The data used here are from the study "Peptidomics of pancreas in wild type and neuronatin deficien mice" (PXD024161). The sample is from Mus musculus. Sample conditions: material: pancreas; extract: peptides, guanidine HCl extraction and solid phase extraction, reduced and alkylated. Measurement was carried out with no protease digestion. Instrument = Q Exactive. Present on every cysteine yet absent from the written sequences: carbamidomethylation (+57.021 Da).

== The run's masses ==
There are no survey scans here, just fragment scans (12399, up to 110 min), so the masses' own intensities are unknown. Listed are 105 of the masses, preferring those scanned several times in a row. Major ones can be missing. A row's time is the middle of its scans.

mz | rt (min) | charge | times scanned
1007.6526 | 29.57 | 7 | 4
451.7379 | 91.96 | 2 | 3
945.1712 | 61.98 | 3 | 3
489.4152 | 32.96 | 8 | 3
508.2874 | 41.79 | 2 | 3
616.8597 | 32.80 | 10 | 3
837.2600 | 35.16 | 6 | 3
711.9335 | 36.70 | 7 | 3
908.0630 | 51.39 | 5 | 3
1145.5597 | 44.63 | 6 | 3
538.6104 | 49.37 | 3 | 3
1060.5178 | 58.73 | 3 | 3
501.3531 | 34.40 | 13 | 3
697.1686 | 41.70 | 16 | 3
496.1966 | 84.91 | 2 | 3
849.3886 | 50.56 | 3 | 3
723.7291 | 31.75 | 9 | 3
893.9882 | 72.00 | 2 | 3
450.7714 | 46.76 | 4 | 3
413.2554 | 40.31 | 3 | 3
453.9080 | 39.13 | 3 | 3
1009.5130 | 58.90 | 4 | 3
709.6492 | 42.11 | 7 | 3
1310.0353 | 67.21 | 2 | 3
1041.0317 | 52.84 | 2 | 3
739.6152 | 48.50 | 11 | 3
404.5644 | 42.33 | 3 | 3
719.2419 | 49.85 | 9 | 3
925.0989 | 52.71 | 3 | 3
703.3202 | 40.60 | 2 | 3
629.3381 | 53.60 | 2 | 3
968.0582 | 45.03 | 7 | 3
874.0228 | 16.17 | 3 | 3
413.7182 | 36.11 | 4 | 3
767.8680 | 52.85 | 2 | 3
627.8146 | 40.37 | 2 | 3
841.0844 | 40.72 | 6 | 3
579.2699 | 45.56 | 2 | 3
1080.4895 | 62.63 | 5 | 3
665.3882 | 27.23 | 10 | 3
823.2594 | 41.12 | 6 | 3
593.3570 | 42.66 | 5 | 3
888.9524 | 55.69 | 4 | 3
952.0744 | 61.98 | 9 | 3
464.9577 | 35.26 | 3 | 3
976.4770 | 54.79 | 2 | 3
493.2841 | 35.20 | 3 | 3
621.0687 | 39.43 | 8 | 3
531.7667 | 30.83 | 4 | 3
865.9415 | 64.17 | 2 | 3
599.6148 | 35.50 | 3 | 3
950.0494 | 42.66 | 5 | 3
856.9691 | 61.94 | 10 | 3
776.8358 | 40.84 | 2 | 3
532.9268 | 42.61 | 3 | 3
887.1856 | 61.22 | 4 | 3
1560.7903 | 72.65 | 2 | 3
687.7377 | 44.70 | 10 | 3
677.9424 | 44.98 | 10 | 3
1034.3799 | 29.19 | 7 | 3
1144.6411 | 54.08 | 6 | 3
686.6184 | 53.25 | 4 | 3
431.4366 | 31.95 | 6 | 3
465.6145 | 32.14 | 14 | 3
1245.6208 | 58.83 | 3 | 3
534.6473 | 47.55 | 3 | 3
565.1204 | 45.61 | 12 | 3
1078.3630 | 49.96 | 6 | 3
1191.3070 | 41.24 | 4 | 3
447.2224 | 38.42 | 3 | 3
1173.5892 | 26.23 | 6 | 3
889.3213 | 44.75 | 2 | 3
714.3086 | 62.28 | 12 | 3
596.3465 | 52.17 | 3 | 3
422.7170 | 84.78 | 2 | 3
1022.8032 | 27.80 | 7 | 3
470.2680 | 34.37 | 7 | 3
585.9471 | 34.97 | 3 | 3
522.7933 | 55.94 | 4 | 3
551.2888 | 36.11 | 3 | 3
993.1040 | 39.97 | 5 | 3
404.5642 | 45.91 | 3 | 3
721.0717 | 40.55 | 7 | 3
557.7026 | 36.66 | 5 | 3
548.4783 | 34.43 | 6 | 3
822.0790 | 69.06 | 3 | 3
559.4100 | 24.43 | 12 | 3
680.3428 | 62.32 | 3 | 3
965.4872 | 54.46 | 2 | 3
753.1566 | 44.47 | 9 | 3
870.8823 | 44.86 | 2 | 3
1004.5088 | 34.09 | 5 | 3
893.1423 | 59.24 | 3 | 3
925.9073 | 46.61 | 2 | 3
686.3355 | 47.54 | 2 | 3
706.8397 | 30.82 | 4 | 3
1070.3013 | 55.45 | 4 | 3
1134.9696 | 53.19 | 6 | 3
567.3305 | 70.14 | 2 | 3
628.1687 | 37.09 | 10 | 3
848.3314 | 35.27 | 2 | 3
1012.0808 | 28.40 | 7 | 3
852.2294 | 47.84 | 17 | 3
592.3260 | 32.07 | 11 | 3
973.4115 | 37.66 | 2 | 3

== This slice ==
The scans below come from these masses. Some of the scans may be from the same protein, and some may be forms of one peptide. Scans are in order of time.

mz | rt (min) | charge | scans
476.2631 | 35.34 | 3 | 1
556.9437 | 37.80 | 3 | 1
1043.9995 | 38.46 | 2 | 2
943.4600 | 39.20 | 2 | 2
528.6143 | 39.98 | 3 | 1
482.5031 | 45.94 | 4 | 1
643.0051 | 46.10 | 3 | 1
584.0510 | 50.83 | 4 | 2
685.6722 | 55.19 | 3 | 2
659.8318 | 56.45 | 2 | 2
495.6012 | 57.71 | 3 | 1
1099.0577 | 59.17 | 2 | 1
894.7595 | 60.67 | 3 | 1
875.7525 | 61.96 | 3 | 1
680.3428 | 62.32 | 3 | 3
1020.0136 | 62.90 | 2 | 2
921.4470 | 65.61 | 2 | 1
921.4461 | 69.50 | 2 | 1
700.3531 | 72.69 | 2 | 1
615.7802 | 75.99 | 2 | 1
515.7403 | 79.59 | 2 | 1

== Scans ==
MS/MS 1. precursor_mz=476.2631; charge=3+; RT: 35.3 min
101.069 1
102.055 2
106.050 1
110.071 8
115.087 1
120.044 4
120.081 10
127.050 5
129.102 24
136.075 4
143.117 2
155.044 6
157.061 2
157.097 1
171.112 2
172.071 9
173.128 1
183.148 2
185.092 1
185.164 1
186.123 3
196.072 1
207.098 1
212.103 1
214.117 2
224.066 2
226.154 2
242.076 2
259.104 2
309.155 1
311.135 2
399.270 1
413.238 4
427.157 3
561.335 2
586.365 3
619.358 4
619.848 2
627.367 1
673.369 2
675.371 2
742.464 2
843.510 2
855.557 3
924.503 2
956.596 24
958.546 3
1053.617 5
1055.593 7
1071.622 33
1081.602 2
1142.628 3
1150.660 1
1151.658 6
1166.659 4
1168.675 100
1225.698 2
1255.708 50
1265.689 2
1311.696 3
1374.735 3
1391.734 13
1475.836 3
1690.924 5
Proposed sequence: GNSPDTLRQGRLL (near certain, 99%)
Fragment annotation: 586.365 is y5; 742.464 is y6; 855.557 is y7; 956.596 is y8; 1071.622 is y9; 1168.675 is y10; 1255.708 is y11; 172.071 is b2; 259.104 is b3; 1053.617 is y9-H2O; 1150.660 is y10-H2O; 1151.658 is y10-NH3; 619.358 is y11-H2O^2; 619.848 is y11-NH3^2; 155.044 is b2-NH3; 242.076 is b3-NH3; 157.097 is int. SP-CO; 185.092 is int. SP; 101.069 is Q immonium

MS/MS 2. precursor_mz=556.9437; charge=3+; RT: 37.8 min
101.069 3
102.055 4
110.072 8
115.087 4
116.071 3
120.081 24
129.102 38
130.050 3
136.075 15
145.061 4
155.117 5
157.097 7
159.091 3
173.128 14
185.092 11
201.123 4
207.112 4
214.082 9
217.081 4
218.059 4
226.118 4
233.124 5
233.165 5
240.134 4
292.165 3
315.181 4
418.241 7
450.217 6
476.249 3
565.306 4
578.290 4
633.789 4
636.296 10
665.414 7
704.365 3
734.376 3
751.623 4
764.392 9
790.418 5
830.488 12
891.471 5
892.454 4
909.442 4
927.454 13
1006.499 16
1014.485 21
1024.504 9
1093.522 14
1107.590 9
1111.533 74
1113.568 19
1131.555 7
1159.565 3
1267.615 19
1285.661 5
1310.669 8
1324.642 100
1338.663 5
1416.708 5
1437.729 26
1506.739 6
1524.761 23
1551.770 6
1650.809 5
Proposed sequence: GSSLGCNYPRKPSVF (very likely, 90%)
Fragment annotation: 830.488 is y7; 1107.590 is y9; 1267.615 is y10; 1324.642 is y11; 1437.729 is y12; 1524.761 is y13; 145.061 is b2; 1506.739 is y13-H2O; 214.082 is b3-H2O; 120.081 is F immonium; 136.075 is Y immonium

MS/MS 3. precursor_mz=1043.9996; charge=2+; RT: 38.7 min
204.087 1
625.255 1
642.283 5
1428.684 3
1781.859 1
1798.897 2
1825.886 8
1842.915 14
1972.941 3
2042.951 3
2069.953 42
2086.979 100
Proposed sequence: [Acetyl]-SDTPASTFGGRRAVPPNNSN (toss-up, 60%)
Fragment annotation: 642.283 is y6; 1842.915 is y18; 625.255 is y6-NH3; 1825.886 is y18-NH3; 1428.684 is b14-NH3; 2086.979 is p

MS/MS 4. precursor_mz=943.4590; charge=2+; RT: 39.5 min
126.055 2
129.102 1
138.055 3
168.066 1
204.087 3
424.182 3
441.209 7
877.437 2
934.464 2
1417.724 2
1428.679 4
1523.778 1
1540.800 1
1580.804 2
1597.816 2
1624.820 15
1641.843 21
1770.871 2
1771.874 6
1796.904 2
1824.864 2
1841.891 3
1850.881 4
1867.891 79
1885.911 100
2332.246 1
Proposed sequence: [Acetyl]-SDTPASTFGGRRAVPPNN (toss-up, 60%)
Fragment annotation: 441.209 is y4; 1540.800 is y15; 1641.843 is y16; 877.437 is b17^2; 424.182 is y4-NH3; 1523.778 is y15-NH3; 1624.820 is y16-NH3; 1428.679 is b14-NH3; 934.464 is p-H2O^2; 1885.911 is p

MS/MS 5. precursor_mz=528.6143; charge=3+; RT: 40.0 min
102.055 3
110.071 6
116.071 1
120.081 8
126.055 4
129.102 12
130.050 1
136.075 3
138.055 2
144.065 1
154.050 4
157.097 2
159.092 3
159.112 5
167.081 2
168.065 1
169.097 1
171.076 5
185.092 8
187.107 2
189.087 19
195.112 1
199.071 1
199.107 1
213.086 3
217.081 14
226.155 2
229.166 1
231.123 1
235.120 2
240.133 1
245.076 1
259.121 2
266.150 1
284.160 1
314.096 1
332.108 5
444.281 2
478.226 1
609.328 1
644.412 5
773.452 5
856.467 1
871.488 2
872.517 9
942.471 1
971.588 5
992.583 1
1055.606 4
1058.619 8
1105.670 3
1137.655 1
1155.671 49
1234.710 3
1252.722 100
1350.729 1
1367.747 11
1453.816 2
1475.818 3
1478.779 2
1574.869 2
Proposed sequence: SEDPPSVVEVRKLE (near certain, 99%)
Fragment annotation: 644.412 is y5; 773.452 is y6; 872.517 is y7; 971.588 is y8; 1058.619 is y9; 1155.671 is y10; 1252.722 is y11; 1367.747 is y12; 217.081 is b2; 332.108 is b3; 130.050 is y1-H2O; 1137.655 is y10-H2O; 1234.710 is y11-H2O; 1350.729 is y12-NH3; 1478.779 is y13-H2O; 199.071 is b2-H2O; 314.096 is b3-H2O; 189.087 is a2; 157.097 is int. PS-CO; 159.112 is int. SV-CO; 167.081 is int. PS-H2O; 169.097 is int. SV-H2O; 185.092 is int. PS; 187.107 is int. SV; 195.112 is int. PP; 213.086 is int. DP; 245.076 is int. ED; 266.150 is int. PSV-H2O; 284.160 is int. PSV; 102.055 is E immonium

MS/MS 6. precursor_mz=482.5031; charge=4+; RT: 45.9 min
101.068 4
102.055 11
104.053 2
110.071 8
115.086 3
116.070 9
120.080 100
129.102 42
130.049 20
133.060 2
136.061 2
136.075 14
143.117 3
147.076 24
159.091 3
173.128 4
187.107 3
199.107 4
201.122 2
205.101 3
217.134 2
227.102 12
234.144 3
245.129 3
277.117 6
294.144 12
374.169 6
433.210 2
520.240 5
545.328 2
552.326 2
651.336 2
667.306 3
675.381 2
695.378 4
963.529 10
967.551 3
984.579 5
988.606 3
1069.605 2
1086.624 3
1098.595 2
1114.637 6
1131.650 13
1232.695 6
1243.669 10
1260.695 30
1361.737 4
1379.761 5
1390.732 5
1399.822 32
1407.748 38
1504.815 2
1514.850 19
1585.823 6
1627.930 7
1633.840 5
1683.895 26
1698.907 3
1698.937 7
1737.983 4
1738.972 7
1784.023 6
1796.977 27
Proposed sequence: KKLTGKDVNFEFPEFQ (near certain, 99%)
Fragment annotation: 147.076 is y1; 294.144 is y2; 520.240 is y4; 667.306 is y5; 129.102 is b2^2; 984.579 is b9; 1131.650 is b10; 1260.695 is b11; 1407.748 is b12; 1504.815 is b13; 1633.840 is b14; 130.049 is y1-NH3; 277.117 is y2-NH3; 967.551 is b9-NH3; 1243.669 is b11-NH3; 1390.732 is b12-NH3; 695.378 is b12-H2O^2; 1232.695 is a11; 1379.761 is a12; 199.107 is int. PE-CO; 217.134 is int. FP-CO; 227.102 is int. PE; 245.129 is int. FP; 374.169 is int. EFP; 102.055 is E immonium; 120.080 is F immonium

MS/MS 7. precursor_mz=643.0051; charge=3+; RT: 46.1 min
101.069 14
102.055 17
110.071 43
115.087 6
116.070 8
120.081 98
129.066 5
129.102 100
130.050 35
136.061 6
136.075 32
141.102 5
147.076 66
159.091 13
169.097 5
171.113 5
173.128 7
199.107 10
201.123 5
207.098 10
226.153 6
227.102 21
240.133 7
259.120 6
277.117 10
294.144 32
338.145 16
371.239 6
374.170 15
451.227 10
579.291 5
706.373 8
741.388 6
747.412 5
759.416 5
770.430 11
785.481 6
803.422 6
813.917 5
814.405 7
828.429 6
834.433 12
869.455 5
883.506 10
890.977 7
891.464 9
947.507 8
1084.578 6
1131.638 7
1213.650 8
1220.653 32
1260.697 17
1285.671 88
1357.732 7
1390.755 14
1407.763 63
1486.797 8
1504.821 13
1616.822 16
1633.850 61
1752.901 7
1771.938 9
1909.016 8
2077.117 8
The same neutral mass as scan 6, in a different charge state and at about the same time. Shared peaks include scan 6's b2^2, b10, b11, b12, b13, b14, y1 and y2.
Proposed sequence: KKLTGKDVNFEFPEFQ (very likely, 90%)
Fragment annotation: 147.076 is y1; 294.144 is y2; 129.102 is b2^2; 1131.638 is b10; 1260.697 is b11; 1407.763 is b12; 1504.821 is b13; 1633.850 is b14; 890.977 is b15^2; 129.066 is y1-H2O; 130.050 is y1-NH3; 277.117 is y2-NH3; 1390.755 is b12-NH3; 1486.797 is b13-H2O; 1616.822 is b14-NH3; 199.107 is int. PE-CO; 227.102 is int. PE; 374.170 is int. EFP; 102.055 is E immonium; 120.081 is F immonium

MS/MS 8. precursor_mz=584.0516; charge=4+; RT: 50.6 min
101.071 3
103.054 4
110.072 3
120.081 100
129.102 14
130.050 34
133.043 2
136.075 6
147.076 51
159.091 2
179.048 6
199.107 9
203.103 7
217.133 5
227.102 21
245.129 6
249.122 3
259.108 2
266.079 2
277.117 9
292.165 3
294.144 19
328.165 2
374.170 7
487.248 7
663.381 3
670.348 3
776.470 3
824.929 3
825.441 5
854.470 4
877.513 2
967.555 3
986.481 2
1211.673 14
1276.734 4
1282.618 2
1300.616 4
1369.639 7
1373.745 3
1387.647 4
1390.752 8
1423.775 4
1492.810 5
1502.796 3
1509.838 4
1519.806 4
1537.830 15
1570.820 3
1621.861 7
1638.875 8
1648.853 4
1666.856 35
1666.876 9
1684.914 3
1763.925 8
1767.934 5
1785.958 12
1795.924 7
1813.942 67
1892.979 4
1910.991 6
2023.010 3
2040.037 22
Relative to scan 7, this peptide measures about 406.18 Da heavier. Recurring here: that scan's y1 and y2. Shifted by that mass: scan 7's b10 to 1537.830 (b14 here), b11 to 1666.876 (b15 here), b12 to 1813.942 (b16 here), b13 to 1910.991 (b17 here), b14 to 2040.037 (b18 here).
Proposed sequence: SGVYKKLTGKDVNFEFPEFQ (near certain, 99%)
Fragment annotation: 147.076 is y1; 294.144 is y2; 663.381 is b6; 776.470 is b7; 877.513 is b8; 1276.734 is b12; 1537.830 is b14; 1666.876 is b15; 1813.942 is b16; 1910.991 is b17; 2040.037 is b18; 130.050 is y1-NH3; 277.117 is y2-NH3; 1373.745 is b13-NH3; 1648.853 is b15-H2O; 824.929 is b15-H2O^2; 1795.924 is b16-H2O; 1892.979 is b17-H2O; 2023.010 is b18-NH3; 1509.838 is a14; 1638.875 is a15; 1785.958 is a16; 199.107 is int. PE-CO; 217.133 is int. FP-CO; 227.102 is int. PE; 245.129 is int. FP; 292.165 is int. YK; 374.170 is int. EFP; 101.071 is Q immonium; 120.081 is F immonium; 136.075 is Y immonium

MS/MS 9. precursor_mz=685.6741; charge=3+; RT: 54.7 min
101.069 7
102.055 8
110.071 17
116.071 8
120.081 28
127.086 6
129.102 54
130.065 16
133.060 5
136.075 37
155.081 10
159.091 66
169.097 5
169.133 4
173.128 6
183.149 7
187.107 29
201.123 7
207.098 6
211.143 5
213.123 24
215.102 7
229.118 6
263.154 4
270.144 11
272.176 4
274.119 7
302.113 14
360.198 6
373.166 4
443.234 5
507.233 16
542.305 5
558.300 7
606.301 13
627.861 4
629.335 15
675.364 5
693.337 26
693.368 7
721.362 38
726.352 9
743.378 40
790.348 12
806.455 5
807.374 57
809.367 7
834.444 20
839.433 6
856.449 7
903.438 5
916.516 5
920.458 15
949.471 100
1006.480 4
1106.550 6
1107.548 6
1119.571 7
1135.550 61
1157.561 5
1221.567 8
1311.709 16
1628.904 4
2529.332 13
Proposed sequence: TRVSNYIDWINSVM[Oxidation]ARN (near certain, 99%)
Fragment annotation: 133.060 is y1; 360.198 is y3; 507.233 is y4; 606.301 is y5; 693.337 is y6; 807.374 is y7; 920.458 is y8; 1221.567 is y10; 558.300 is b5; 721.362 is b6; 834.444 is b7; 949.471 is b8; 1135.550 is b9; 443.234 is y4-CH4SO; 542.305 is y5-CH4SO; 629.335 is y6-CH4SO; 743.378 is y7-CH4SO; 790.348 is y7-NH3; 903.438 is y8-NH3; 1157.561 is y10-CH4SO; 693.368 is a6; 806.455 is a7; 1107.548 is a9; 169.097 is int. VS-H2O; 187.107 is int. VS; 201.123 is int. ID-CO; 229.118 is int. ID; 274.119 is int. DW-CO; 302.113 is int. DW; 136.075 is Y immonium; 159.091 is W immonium

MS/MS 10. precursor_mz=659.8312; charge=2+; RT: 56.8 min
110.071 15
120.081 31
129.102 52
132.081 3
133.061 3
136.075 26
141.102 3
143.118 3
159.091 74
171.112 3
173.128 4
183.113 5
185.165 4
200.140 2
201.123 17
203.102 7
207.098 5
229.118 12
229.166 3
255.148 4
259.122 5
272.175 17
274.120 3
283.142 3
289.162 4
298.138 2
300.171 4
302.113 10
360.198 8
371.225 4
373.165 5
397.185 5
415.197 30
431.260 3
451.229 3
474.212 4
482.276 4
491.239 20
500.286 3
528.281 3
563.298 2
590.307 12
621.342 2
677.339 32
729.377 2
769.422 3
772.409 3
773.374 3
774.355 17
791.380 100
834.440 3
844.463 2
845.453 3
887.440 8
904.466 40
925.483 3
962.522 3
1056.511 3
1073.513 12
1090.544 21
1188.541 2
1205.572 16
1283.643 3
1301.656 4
Proposed sequence: IDWINSVMARN (near certain, 99%)
Fragment annotation: 133.061 is y1; 289.162 is y2; 360.198 is y3; 491.239 is y4; 590.307 is y5; 677.339 is y6; 791.380 is y7; 904.466 is y8; 1090.544 is y9; 1205.572 is y10; 229.118 is b2; 415.197 is b3; 528.281 is b4; 474.212 is y4-NH3; 773.374 is y7-H2O; 774.355 is y7-NH3; 887.440 is y8-NH3; 1073.513 is y9-NH3; 1188.541 is y10-NH3; 397.185 is b3-H2O; 201.123 is a2; 500.286 is a4; 272.175 is int. WI-CO; 274.120 is int. DW-CO; 300.171 is int. WI; 302.113 is int. DW; 159.091 is W immonium

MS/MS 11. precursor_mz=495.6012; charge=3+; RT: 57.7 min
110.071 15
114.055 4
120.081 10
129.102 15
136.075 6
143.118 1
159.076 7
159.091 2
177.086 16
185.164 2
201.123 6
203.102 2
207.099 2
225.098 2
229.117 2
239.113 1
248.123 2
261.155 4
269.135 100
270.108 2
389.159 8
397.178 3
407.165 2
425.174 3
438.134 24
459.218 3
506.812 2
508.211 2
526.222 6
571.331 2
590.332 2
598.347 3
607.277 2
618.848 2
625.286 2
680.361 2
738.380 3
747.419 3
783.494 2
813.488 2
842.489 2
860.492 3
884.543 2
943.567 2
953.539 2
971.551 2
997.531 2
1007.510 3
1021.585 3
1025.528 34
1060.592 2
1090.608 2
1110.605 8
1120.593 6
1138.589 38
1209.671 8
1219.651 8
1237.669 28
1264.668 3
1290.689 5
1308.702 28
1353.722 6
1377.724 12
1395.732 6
Proposed sequence: [Acetyl]-ASSHTVLMRLVASA (near certain, 99%)
Fragment annotation: 177.086 is y2; 248.123 is y3; 747.419 is y7; 860.492 is y8; 1060.592 is y10; 114.055 is b1; 425.174 is b4; 526.222 is b5; 625.286 is b6; 738.380 is b7; 1025.528 is b9; 1138.589 is b10; 1237.669 is b11; 1308.702 is b12; 1395.732 is b13; 159.076 is y2-H2O; 842.489 is y8-H2O; 590.332 is y11-H2O^2; 1353.722 is y13-H2O; 270.108 is b3-H2O; 407.165 is b4-H2O; 508.211 is b5-H2O; 607.277 is b6-H2O; 1007.510 is b9-H2O; 1120.593 is b10-H2O; 1219.651 is b11-H2O; 1290.689 is b12-H2O; 1377.724 is b13-H2O; 397.178 is a4; 1110.605 is a10; 1209.671 is a11; 201.123 is int. TV; 225.098 is int. SH; 239.113 is int. HT; 110.071 is H immonium

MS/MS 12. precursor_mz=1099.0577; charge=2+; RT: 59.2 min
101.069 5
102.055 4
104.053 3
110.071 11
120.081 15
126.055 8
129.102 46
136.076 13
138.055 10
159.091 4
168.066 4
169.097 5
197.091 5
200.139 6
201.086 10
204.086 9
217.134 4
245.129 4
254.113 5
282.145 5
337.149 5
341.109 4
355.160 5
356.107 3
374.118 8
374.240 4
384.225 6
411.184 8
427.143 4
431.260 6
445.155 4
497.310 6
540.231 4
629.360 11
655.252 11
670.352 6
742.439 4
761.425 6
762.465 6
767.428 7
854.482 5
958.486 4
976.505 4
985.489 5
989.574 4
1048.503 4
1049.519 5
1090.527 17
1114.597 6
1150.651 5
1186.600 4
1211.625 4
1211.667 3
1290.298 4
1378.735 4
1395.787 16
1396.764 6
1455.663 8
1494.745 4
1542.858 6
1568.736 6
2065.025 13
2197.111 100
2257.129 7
Proposed sequence: [Gln->pyro-Glu]-QVAEEDFPLAEKDLPSAKIN (near certain, 99%)
Fragment annotation: 374.240 is y3; 629.360 is y6; 742.439 is y7; 1114.597 is y10; 1395.787 is y13; 1542.858 is y14; 958.486 is y17^2; 282.145 is b3; 411.184 is b4; 540.231 is b5; 655.252 is b6; 1455.663 is b13; 1568.736 is b14; 976.505 is b18^2; 2065.025 is b19; 1378.735 is y13-NH3; 985.489 is y18-NH3^2; 1090.527 is p-NH3^2; 2197.111 is p; 356.107 is int. EED-H2O; 374.118 is int. EED; 384.225 is int. PSAK; 445.155 is int. AEED; 497.310 is int. PSAKI; 102.055 is E immonium; 120.081 is F immonium

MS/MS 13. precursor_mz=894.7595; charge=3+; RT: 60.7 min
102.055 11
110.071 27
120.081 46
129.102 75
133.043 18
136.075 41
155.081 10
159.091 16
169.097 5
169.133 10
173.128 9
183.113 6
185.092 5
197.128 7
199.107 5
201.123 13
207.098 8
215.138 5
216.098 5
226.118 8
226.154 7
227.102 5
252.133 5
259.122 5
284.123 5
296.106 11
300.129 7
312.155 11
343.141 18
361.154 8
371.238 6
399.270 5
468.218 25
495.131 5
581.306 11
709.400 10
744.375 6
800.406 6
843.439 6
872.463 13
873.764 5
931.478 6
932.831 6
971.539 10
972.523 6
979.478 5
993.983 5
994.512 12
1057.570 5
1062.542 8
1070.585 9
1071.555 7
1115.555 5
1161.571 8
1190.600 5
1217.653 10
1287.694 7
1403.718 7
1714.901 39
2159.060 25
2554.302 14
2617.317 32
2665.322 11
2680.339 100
Proposed sequence: LSCYGDSGQPVDWFVVYKLPAHSG (near certain, 99%)
Fragment annotation: 300.129 is y3; 468.218 is y5; 581.306 is y6; 709.400 is y7; 872.463 is y8; 971.539 is y9; 1070.585 is y10; 1217.653 is y11; 1714.901 is y15; 2159.060 is y20; 1161.571 is y21^2; 201.123 is b2; 361.154 is b3; 800.406 is y14-H2O^2; 183.113 is b2-H2O; 343.141 is b3-H2O; 173.128 is a2; 169.097 is int. PA; 169.133 is int. PV-CO; 197.128 is int. PV; 226.118 is int. QP; 312.155 is int. PVD; 744.375 is int. PVDWFV; 110.071 is H immonium; 120.081 is F immonium; 133.043 is C(cam) immonium; 136.075 is Y immonium; 159.091 is W immonium

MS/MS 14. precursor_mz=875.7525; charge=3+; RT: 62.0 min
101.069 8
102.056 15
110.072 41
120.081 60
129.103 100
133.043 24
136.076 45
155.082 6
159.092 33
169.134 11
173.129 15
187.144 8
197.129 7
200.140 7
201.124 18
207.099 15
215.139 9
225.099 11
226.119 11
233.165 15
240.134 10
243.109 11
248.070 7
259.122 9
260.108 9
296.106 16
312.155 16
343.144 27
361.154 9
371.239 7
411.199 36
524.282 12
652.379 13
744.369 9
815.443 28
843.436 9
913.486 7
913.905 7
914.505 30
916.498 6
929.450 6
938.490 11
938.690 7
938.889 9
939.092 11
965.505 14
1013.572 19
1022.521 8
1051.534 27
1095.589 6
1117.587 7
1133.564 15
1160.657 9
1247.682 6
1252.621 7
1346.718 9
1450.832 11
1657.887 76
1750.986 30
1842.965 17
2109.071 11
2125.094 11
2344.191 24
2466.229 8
Against scan 13, this peptide measures about 57.02 Da lighter. Shared peaks include scan 13's b2 and b3. Moved by the same mass: that scan's y3 to 243.109 (y2 here), y5 to 411.199 (y4 here), y6 to 524.282 (y5 here), y7 to 652.379 (y6 here), y8 to 815.443 (y7 here).
Proposed sequence: LSCYGDSGQPVDWFVVYKLPAHS (near certain, 99%)
Fragment annotation: 243.109 is y2; 411.199 is y4; 524.282 is y5; 652.379 is y6; 815.443 is y7; 914.505 is y8; 1013.572 is y9; 1160.657 is y10; 1346.718 is y11; 1657.887 is y14; 1842.965 is y16; 965.505 is y17^2; 1051.534 is y19^2; 201.124 is b2; 361.154 is b3; 225.099 is y2-H2O; 343.144 is b3-H2O; 173.129 is a2; 169.134 is int. PV-CO; 197.129 is int. PV; 226.119 is int. QP; 248.070 is int. SC; 312.155 is int. PVD; 744.369 is int. PVDWFV; 110.072 is H immonium; 120.081 is F immonium; 133.043 is C(cam) immonium; 136.076 is Y immonium; 159.092 is W immonium

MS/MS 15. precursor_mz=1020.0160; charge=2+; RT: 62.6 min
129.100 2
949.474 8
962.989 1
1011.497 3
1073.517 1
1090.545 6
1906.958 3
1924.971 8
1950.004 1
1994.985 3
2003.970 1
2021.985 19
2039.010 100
Proposed sequence: TRVSNYIDWINSVMARN (toss-up, 60%)
Fragment annotation: 1090.545 is y9; 949.474 is b8; 1906.958 is b16; 1073.517 is y9-NH3; 1011.497 is p-NH3^2; 2039.010 is p

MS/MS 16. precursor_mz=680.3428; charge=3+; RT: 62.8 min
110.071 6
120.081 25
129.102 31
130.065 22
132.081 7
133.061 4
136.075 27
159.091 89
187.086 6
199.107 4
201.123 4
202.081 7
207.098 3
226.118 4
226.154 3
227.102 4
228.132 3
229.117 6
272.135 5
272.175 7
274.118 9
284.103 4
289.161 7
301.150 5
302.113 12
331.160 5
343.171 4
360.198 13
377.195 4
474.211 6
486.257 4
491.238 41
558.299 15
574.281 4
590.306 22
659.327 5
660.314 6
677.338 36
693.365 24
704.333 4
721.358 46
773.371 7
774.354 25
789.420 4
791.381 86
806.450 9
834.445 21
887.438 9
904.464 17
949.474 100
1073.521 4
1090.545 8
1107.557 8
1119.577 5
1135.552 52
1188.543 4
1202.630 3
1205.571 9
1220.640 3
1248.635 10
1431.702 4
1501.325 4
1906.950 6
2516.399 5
Relative to scan 9, this peptide measures about 15.99 Da lighter. Recurring here: scan 9's b5, b6, b7, b8, b9, y1 and y3. Moved by the same mass: that scan's y4 to 491.238, y5 to 590.306, y6 to 677.338, y7 to 791.381, y8 to 904.464.
Proposed sequence: TRVSNYIDWINSVMARN (near certain, 99%)
Fragment annotation: 133.061 is y1; 289.161 is y2; 360.198 is y3; 491.238 is y4; 590.306 is y5; 677.338 is y6; 791.381 is y7; 904.464 is y8; 1090.545 is y9; 1205.571 is y10; 558.299 is b5; 721.358 is b6; 834.445 is b7; 949.474 is b8; 1135.552 is b9; 1248.635 is b10; 1906.950 is b16; 272.135 is y2-NH3; 343.171 is y3-NH3; 474.211 is y4-NH3; 659.327 is y6-H2O; 660.314 is y6-NH3; 773.371 is y7-H2O; 774.354 is y7-NH3; 887.438 is y8-NH3; 1073.521 is y9-NH3; 1188.543 is y10-NH3; 704.333 is b6-NH3; 1431.702 is b12-H2O; 693.365 is a6; 806.450 is a7; 1107.557 is a9; 1220.640 is a10; 201.123 is int. ID-CO; 202.081 is int. SN; 228.132 is int. IN; 229.117 is int. ID; 274.118 is int. DW-CO; 301.150 is int. VSN; 302.113 is int. DW; 136.075 is Y immonium; 159.091 is W immonium

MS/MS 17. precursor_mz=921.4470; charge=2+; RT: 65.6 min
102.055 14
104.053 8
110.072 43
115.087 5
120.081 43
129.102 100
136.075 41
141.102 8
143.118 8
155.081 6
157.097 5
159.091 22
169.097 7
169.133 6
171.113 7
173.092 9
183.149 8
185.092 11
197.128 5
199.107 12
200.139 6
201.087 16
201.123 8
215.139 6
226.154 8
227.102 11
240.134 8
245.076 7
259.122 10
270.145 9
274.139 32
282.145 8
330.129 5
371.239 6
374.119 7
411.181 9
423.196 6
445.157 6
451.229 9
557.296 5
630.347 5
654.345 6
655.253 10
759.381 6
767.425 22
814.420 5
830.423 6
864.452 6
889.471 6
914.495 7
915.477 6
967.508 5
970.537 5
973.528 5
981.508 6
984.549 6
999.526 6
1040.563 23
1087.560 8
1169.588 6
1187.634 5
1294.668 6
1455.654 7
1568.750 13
Against scan 12, the neutral mass is about 355.22 Da lighter. Recurring here: scan 12's b3, b4, b6, b13 and b14. Moved by the same mass: scan 12's y6 to 274.139 (y3 here), y10 to 759.381 (y7 here), y13 to 1040.563 (y10 here), y14 to 1187.634 (y11 here).
Proposed sequence: [Gln->pyro-Glu]-QVAEEDFPLAEKDLPSA (near certain, 99%)
Fragment annotation: 274.139 is y3; 630.347 is y6; 759.381 is y7; 830.423 is y8; 1040.563 is y10; 1187.634 is y11; 282.145 is b3; 411.181 is b4; 655.253 is b6; 1455.654 is b13; 1568.750 is b14; 330.129 is int. AEE; 374.119 is int. EED; 445.157 is int. AEED; 654.345 is int. PLAEKD; 102.055 is E immonium; 120.081 is F immonium

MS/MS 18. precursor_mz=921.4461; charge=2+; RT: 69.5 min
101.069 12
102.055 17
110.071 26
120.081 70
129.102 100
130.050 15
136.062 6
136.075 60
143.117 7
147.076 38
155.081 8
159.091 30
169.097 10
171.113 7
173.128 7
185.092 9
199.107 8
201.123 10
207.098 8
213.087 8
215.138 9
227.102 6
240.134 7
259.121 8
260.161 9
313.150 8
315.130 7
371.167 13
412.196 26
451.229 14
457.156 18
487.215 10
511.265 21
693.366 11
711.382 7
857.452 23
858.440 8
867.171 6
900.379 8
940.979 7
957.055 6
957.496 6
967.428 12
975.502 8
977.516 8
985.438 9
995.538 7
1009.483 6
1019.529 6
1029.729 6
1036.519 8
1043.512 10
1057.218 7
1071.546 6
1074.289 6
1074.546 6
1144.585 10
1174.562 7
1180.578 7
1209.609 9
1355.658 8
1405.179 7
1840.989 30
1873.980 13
Proposed sequence: GQEATPNTWPWQVSLQ (very likely, 90%)
Fragment annotation: 147.076 is y1; 260.161 is y2; 857.452 is y7; 1144.585 is y9; 315.130 is b3; 487.215 is b5; 985.438 is b9; 130.050 is y1-NH3; 967.428 is b9-H2O; 313.150 is int. TPN; 412.196 is int. PWQ; 511.265 is int. PWQV; 711.382 is int. PWQVSL; 102.055 is E immonium; 159.091 is W immonium

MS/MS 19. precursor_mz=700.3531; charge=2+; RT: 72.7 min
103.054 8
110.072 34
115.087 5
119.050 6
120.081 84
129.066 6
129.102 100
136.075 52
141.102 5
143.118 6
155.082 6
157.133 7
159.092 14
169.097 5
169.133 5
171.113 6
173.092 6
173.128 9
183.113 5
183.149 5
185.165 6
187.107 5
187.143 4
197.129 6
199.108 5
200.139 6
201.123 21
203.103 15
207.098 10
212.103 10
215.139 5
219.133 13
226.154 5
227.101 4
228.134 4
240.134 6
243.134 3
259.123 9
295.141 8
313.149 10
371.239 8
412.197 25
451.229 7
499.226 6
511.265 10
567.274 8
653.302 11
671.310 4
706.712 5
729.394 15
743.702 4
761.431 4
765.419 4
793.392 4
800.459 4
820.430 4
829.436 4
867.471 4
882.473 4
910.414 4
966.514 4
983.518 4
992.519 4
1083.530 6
Proposed sequence: ATPNTWPWQVSL (very likely, 90%)
Fragment annotation: 219.133 is y2; 729.394 is y6; 173.092 is b2; 671.310 is b6; 201.123 is y2-H2O; 155.082 is b2-H2O; 653.302 is b6-H2O; 159.092 is W immonium

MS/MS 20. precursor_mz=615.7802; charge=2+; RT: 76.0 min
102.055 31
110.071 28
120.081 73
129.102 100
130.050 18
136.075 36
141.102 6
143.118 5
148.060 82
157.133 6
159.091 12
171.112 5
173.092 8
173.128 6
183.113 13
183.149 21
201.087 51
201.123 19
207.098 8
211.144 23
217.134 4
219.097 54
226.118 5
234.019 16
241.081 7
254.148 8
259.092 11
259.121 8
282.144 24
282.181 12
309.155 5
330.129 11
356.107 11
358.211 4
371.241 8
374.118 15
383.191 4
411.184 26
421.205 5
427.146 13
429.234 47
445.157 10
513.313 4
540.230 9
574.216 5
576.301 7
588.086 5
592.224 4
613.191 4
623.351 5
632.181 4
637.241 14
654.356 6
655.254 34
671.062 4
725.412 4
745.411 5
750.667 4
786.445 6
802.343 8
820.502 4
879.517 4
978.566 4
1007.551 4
Relative to scan 17, the neutral mass is about 611.33 Da lighter. Recurring here: scan 17's b3, b4 and b6. Moved by the same mass: scan 17's y10 to 429.234 (y4 here), y11 to 576.301 (y5 here).
Proposed sequence: [Gln->pyro-Glu]-QVAEEDFPLAE (near certain, 99%)
Fragment annotation: 148.060 is y1; 219.097 is y2; 429.234 is y4; 576.301 is y5; 282.144 is b3; 411.184 is b4; 540.230 is b5; 655.254 is b6; 130.050 is y1-H2O; 201.087 is y2-H2O; 637.241 is b6-H2O; 183.113 is a2; 254.148 is a3; 383.191 is a4; 143.118 is int. VA-CO; 171.112 is int. VA; 183.149 is int. PL-CO; 211.144 is int. PL; 241.081 is int. EE-H2O; 259.092 is int. EE; 282.181 is int. PLA; 330.129 is int. AEE; 356.107 is int. EED-H2O; 358.211 is int. FPL; 374.118 is int. EED; 445.157 is int. AEED; 102.055 is E immonium; 120.081 is F immonium

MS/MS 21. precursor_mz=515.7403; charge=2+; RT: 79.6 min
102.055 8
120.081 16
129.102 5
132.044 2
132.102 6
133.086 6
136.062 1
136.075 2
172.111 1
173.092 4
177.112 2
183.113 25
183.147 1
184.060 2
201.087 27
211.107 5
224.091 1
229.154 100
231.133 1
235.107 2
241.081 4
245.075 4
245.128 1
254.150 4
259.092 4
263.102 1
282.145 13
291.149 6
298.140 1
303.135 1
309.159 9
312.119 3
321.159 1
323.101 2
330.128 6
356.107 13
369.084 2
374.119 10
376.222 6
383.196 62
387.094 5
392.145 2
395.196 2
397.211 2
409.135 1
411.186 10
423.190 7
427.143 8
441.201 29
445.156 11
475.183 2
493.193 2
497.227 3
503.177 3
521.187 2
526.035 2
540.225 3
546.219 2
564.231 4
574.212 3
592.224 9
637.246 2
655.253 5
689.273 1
Against scan 20, the neutral mass is about 200.08 Da lighter. The peaks in common include scan 20's b3, b4, b5 and b6. Moved by the same mass: that scan's y4 to 229.154 (y2 here), y5 to 376.222 (y3 here).
Proposed sequence: [Gln->pyro-Glu]-QVAEEDFPL (near certain, 98%)
Fragment annotation: 132.102 is y1; 229.154 is y2; 376.222 is y3; 211.107 is b2; 282.145 is b3; 411.186 is b4; 540.225 is b5; 655.253 is b6; 637.246 is b6-H2O; 183.113 is a2; 254.150 is a3; 173.092 is int. AE-CO; 201.087 is int. AE; 235.107 is int. DF-CO; 241.081 is int. EE-H2O; 245.075 is int. ED; 245.128 is int. FP; 259.092 is int. EE; 263.102 is int. DF; 312.119 is int. AEE-H2O; 330.128 is int. AEE; 356.107 is int. EED-H2O; 374.119 is int. EED; 392.145 is int. EDF; 445.156 is int. AEED; 521.187 is int. EEDF; 102.055 is E immonium; 120.081 is F immonium

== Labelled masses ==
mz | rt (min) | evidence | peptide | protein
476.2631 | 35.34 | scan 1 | GNSPDTLRQGRLL | Cela2a
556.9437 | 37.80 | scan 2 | GSSLGCNYPRKPSVF | Cela2a
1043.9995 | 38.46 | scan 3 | [Acetyl]-SDTPASTFGGRRAVPPNNSN (uncertain) | F13a1, if the peptide is right
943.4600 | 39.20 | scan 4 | [Acetyl]-SDTPASTFGGRRAVPPNN (uncertain) | F13a1, if the peptide is right
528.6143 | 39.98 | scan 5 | SEDPPSVVEVRKLE | Dpp7
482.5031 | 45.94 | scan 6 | KKLTGKDVNFEFPEFQ | Rps7
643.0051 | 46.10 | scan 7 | KKLTGKDVNFEFPEFQ | Rps7
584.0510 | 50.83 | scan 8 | SGVYKKLTGKDVNFEFPEFQ | Rps7
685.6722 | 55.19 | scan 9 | TRVSNYIDWINSVM[Oxidation]ARN | Cela2a
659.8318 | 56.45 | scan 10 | IDWINSVMARN | Cela2a
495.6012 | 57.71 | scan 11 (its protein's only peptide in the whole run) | [Acetyl]-ASSHTVLMRLVASA | Bpnt1 (rests on one peptide)
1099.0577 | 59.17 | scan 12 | [Gln->pyro-Glu]-QVAEEDFPLAEKDLPSAKIN | Reg2
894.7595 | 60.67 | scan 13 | LSCYGDSGQPVDWFVVYKLPAHSG | Dnase2
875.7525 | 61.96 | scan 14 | LSCYGDSGQPVDWFVVYKLPAHS | Dnase2
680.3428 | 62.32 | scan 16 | TRVSNYIDWINSVMARN | Cela2a
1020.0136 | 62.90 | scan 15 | TRVSNYIDWINSVMARN (uncertain) | Cela2a, if the peptide is right
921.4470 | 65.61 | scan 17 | [Gln->pyro-Glu]-QVAEEDFPLAEKDLPSA | Reg2
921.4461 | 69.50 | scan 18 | GQEATPNTWPWQVSLQ | Cela2a
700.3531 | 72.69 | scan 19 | ATPNTWPWQVSL | Cela2a
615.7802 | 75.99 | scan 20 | [Gln->pyro-Glu]-QVAEEDFPLAE | Reg2
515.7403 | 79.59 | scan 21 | [Gln->pyro-Glu]-QVAEEDFPL | Reg2

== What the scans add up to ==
- Scans 1, 2, 9, 10, 16, 18 and 19: 6 peptides of Chymotrypsin-like elastase family member 2A (Cela2a, P05208). These scans cover residues 34-49, 169-181 and 240-271 of its 271 residues. Scan 15 may belong here too.
- Scans 6, 7 and 8: 2 peptides of Small ribosomal subunit protein eS7 (Rps7, P62082). These scans cover residues 174-193 of its 194 residues.
- Scans 12, 17, 20 and 21: 4 peptides of Lithostathine-2 (Reg2, Q08731). These scans cover residues 23-42 of its 173 residues.
- Scans 13 and 14: 2 peptides of Deoxyribonuclease-2-alpha (Dnase2, P56542). These scans cover residues 20-43 of its 353 residues.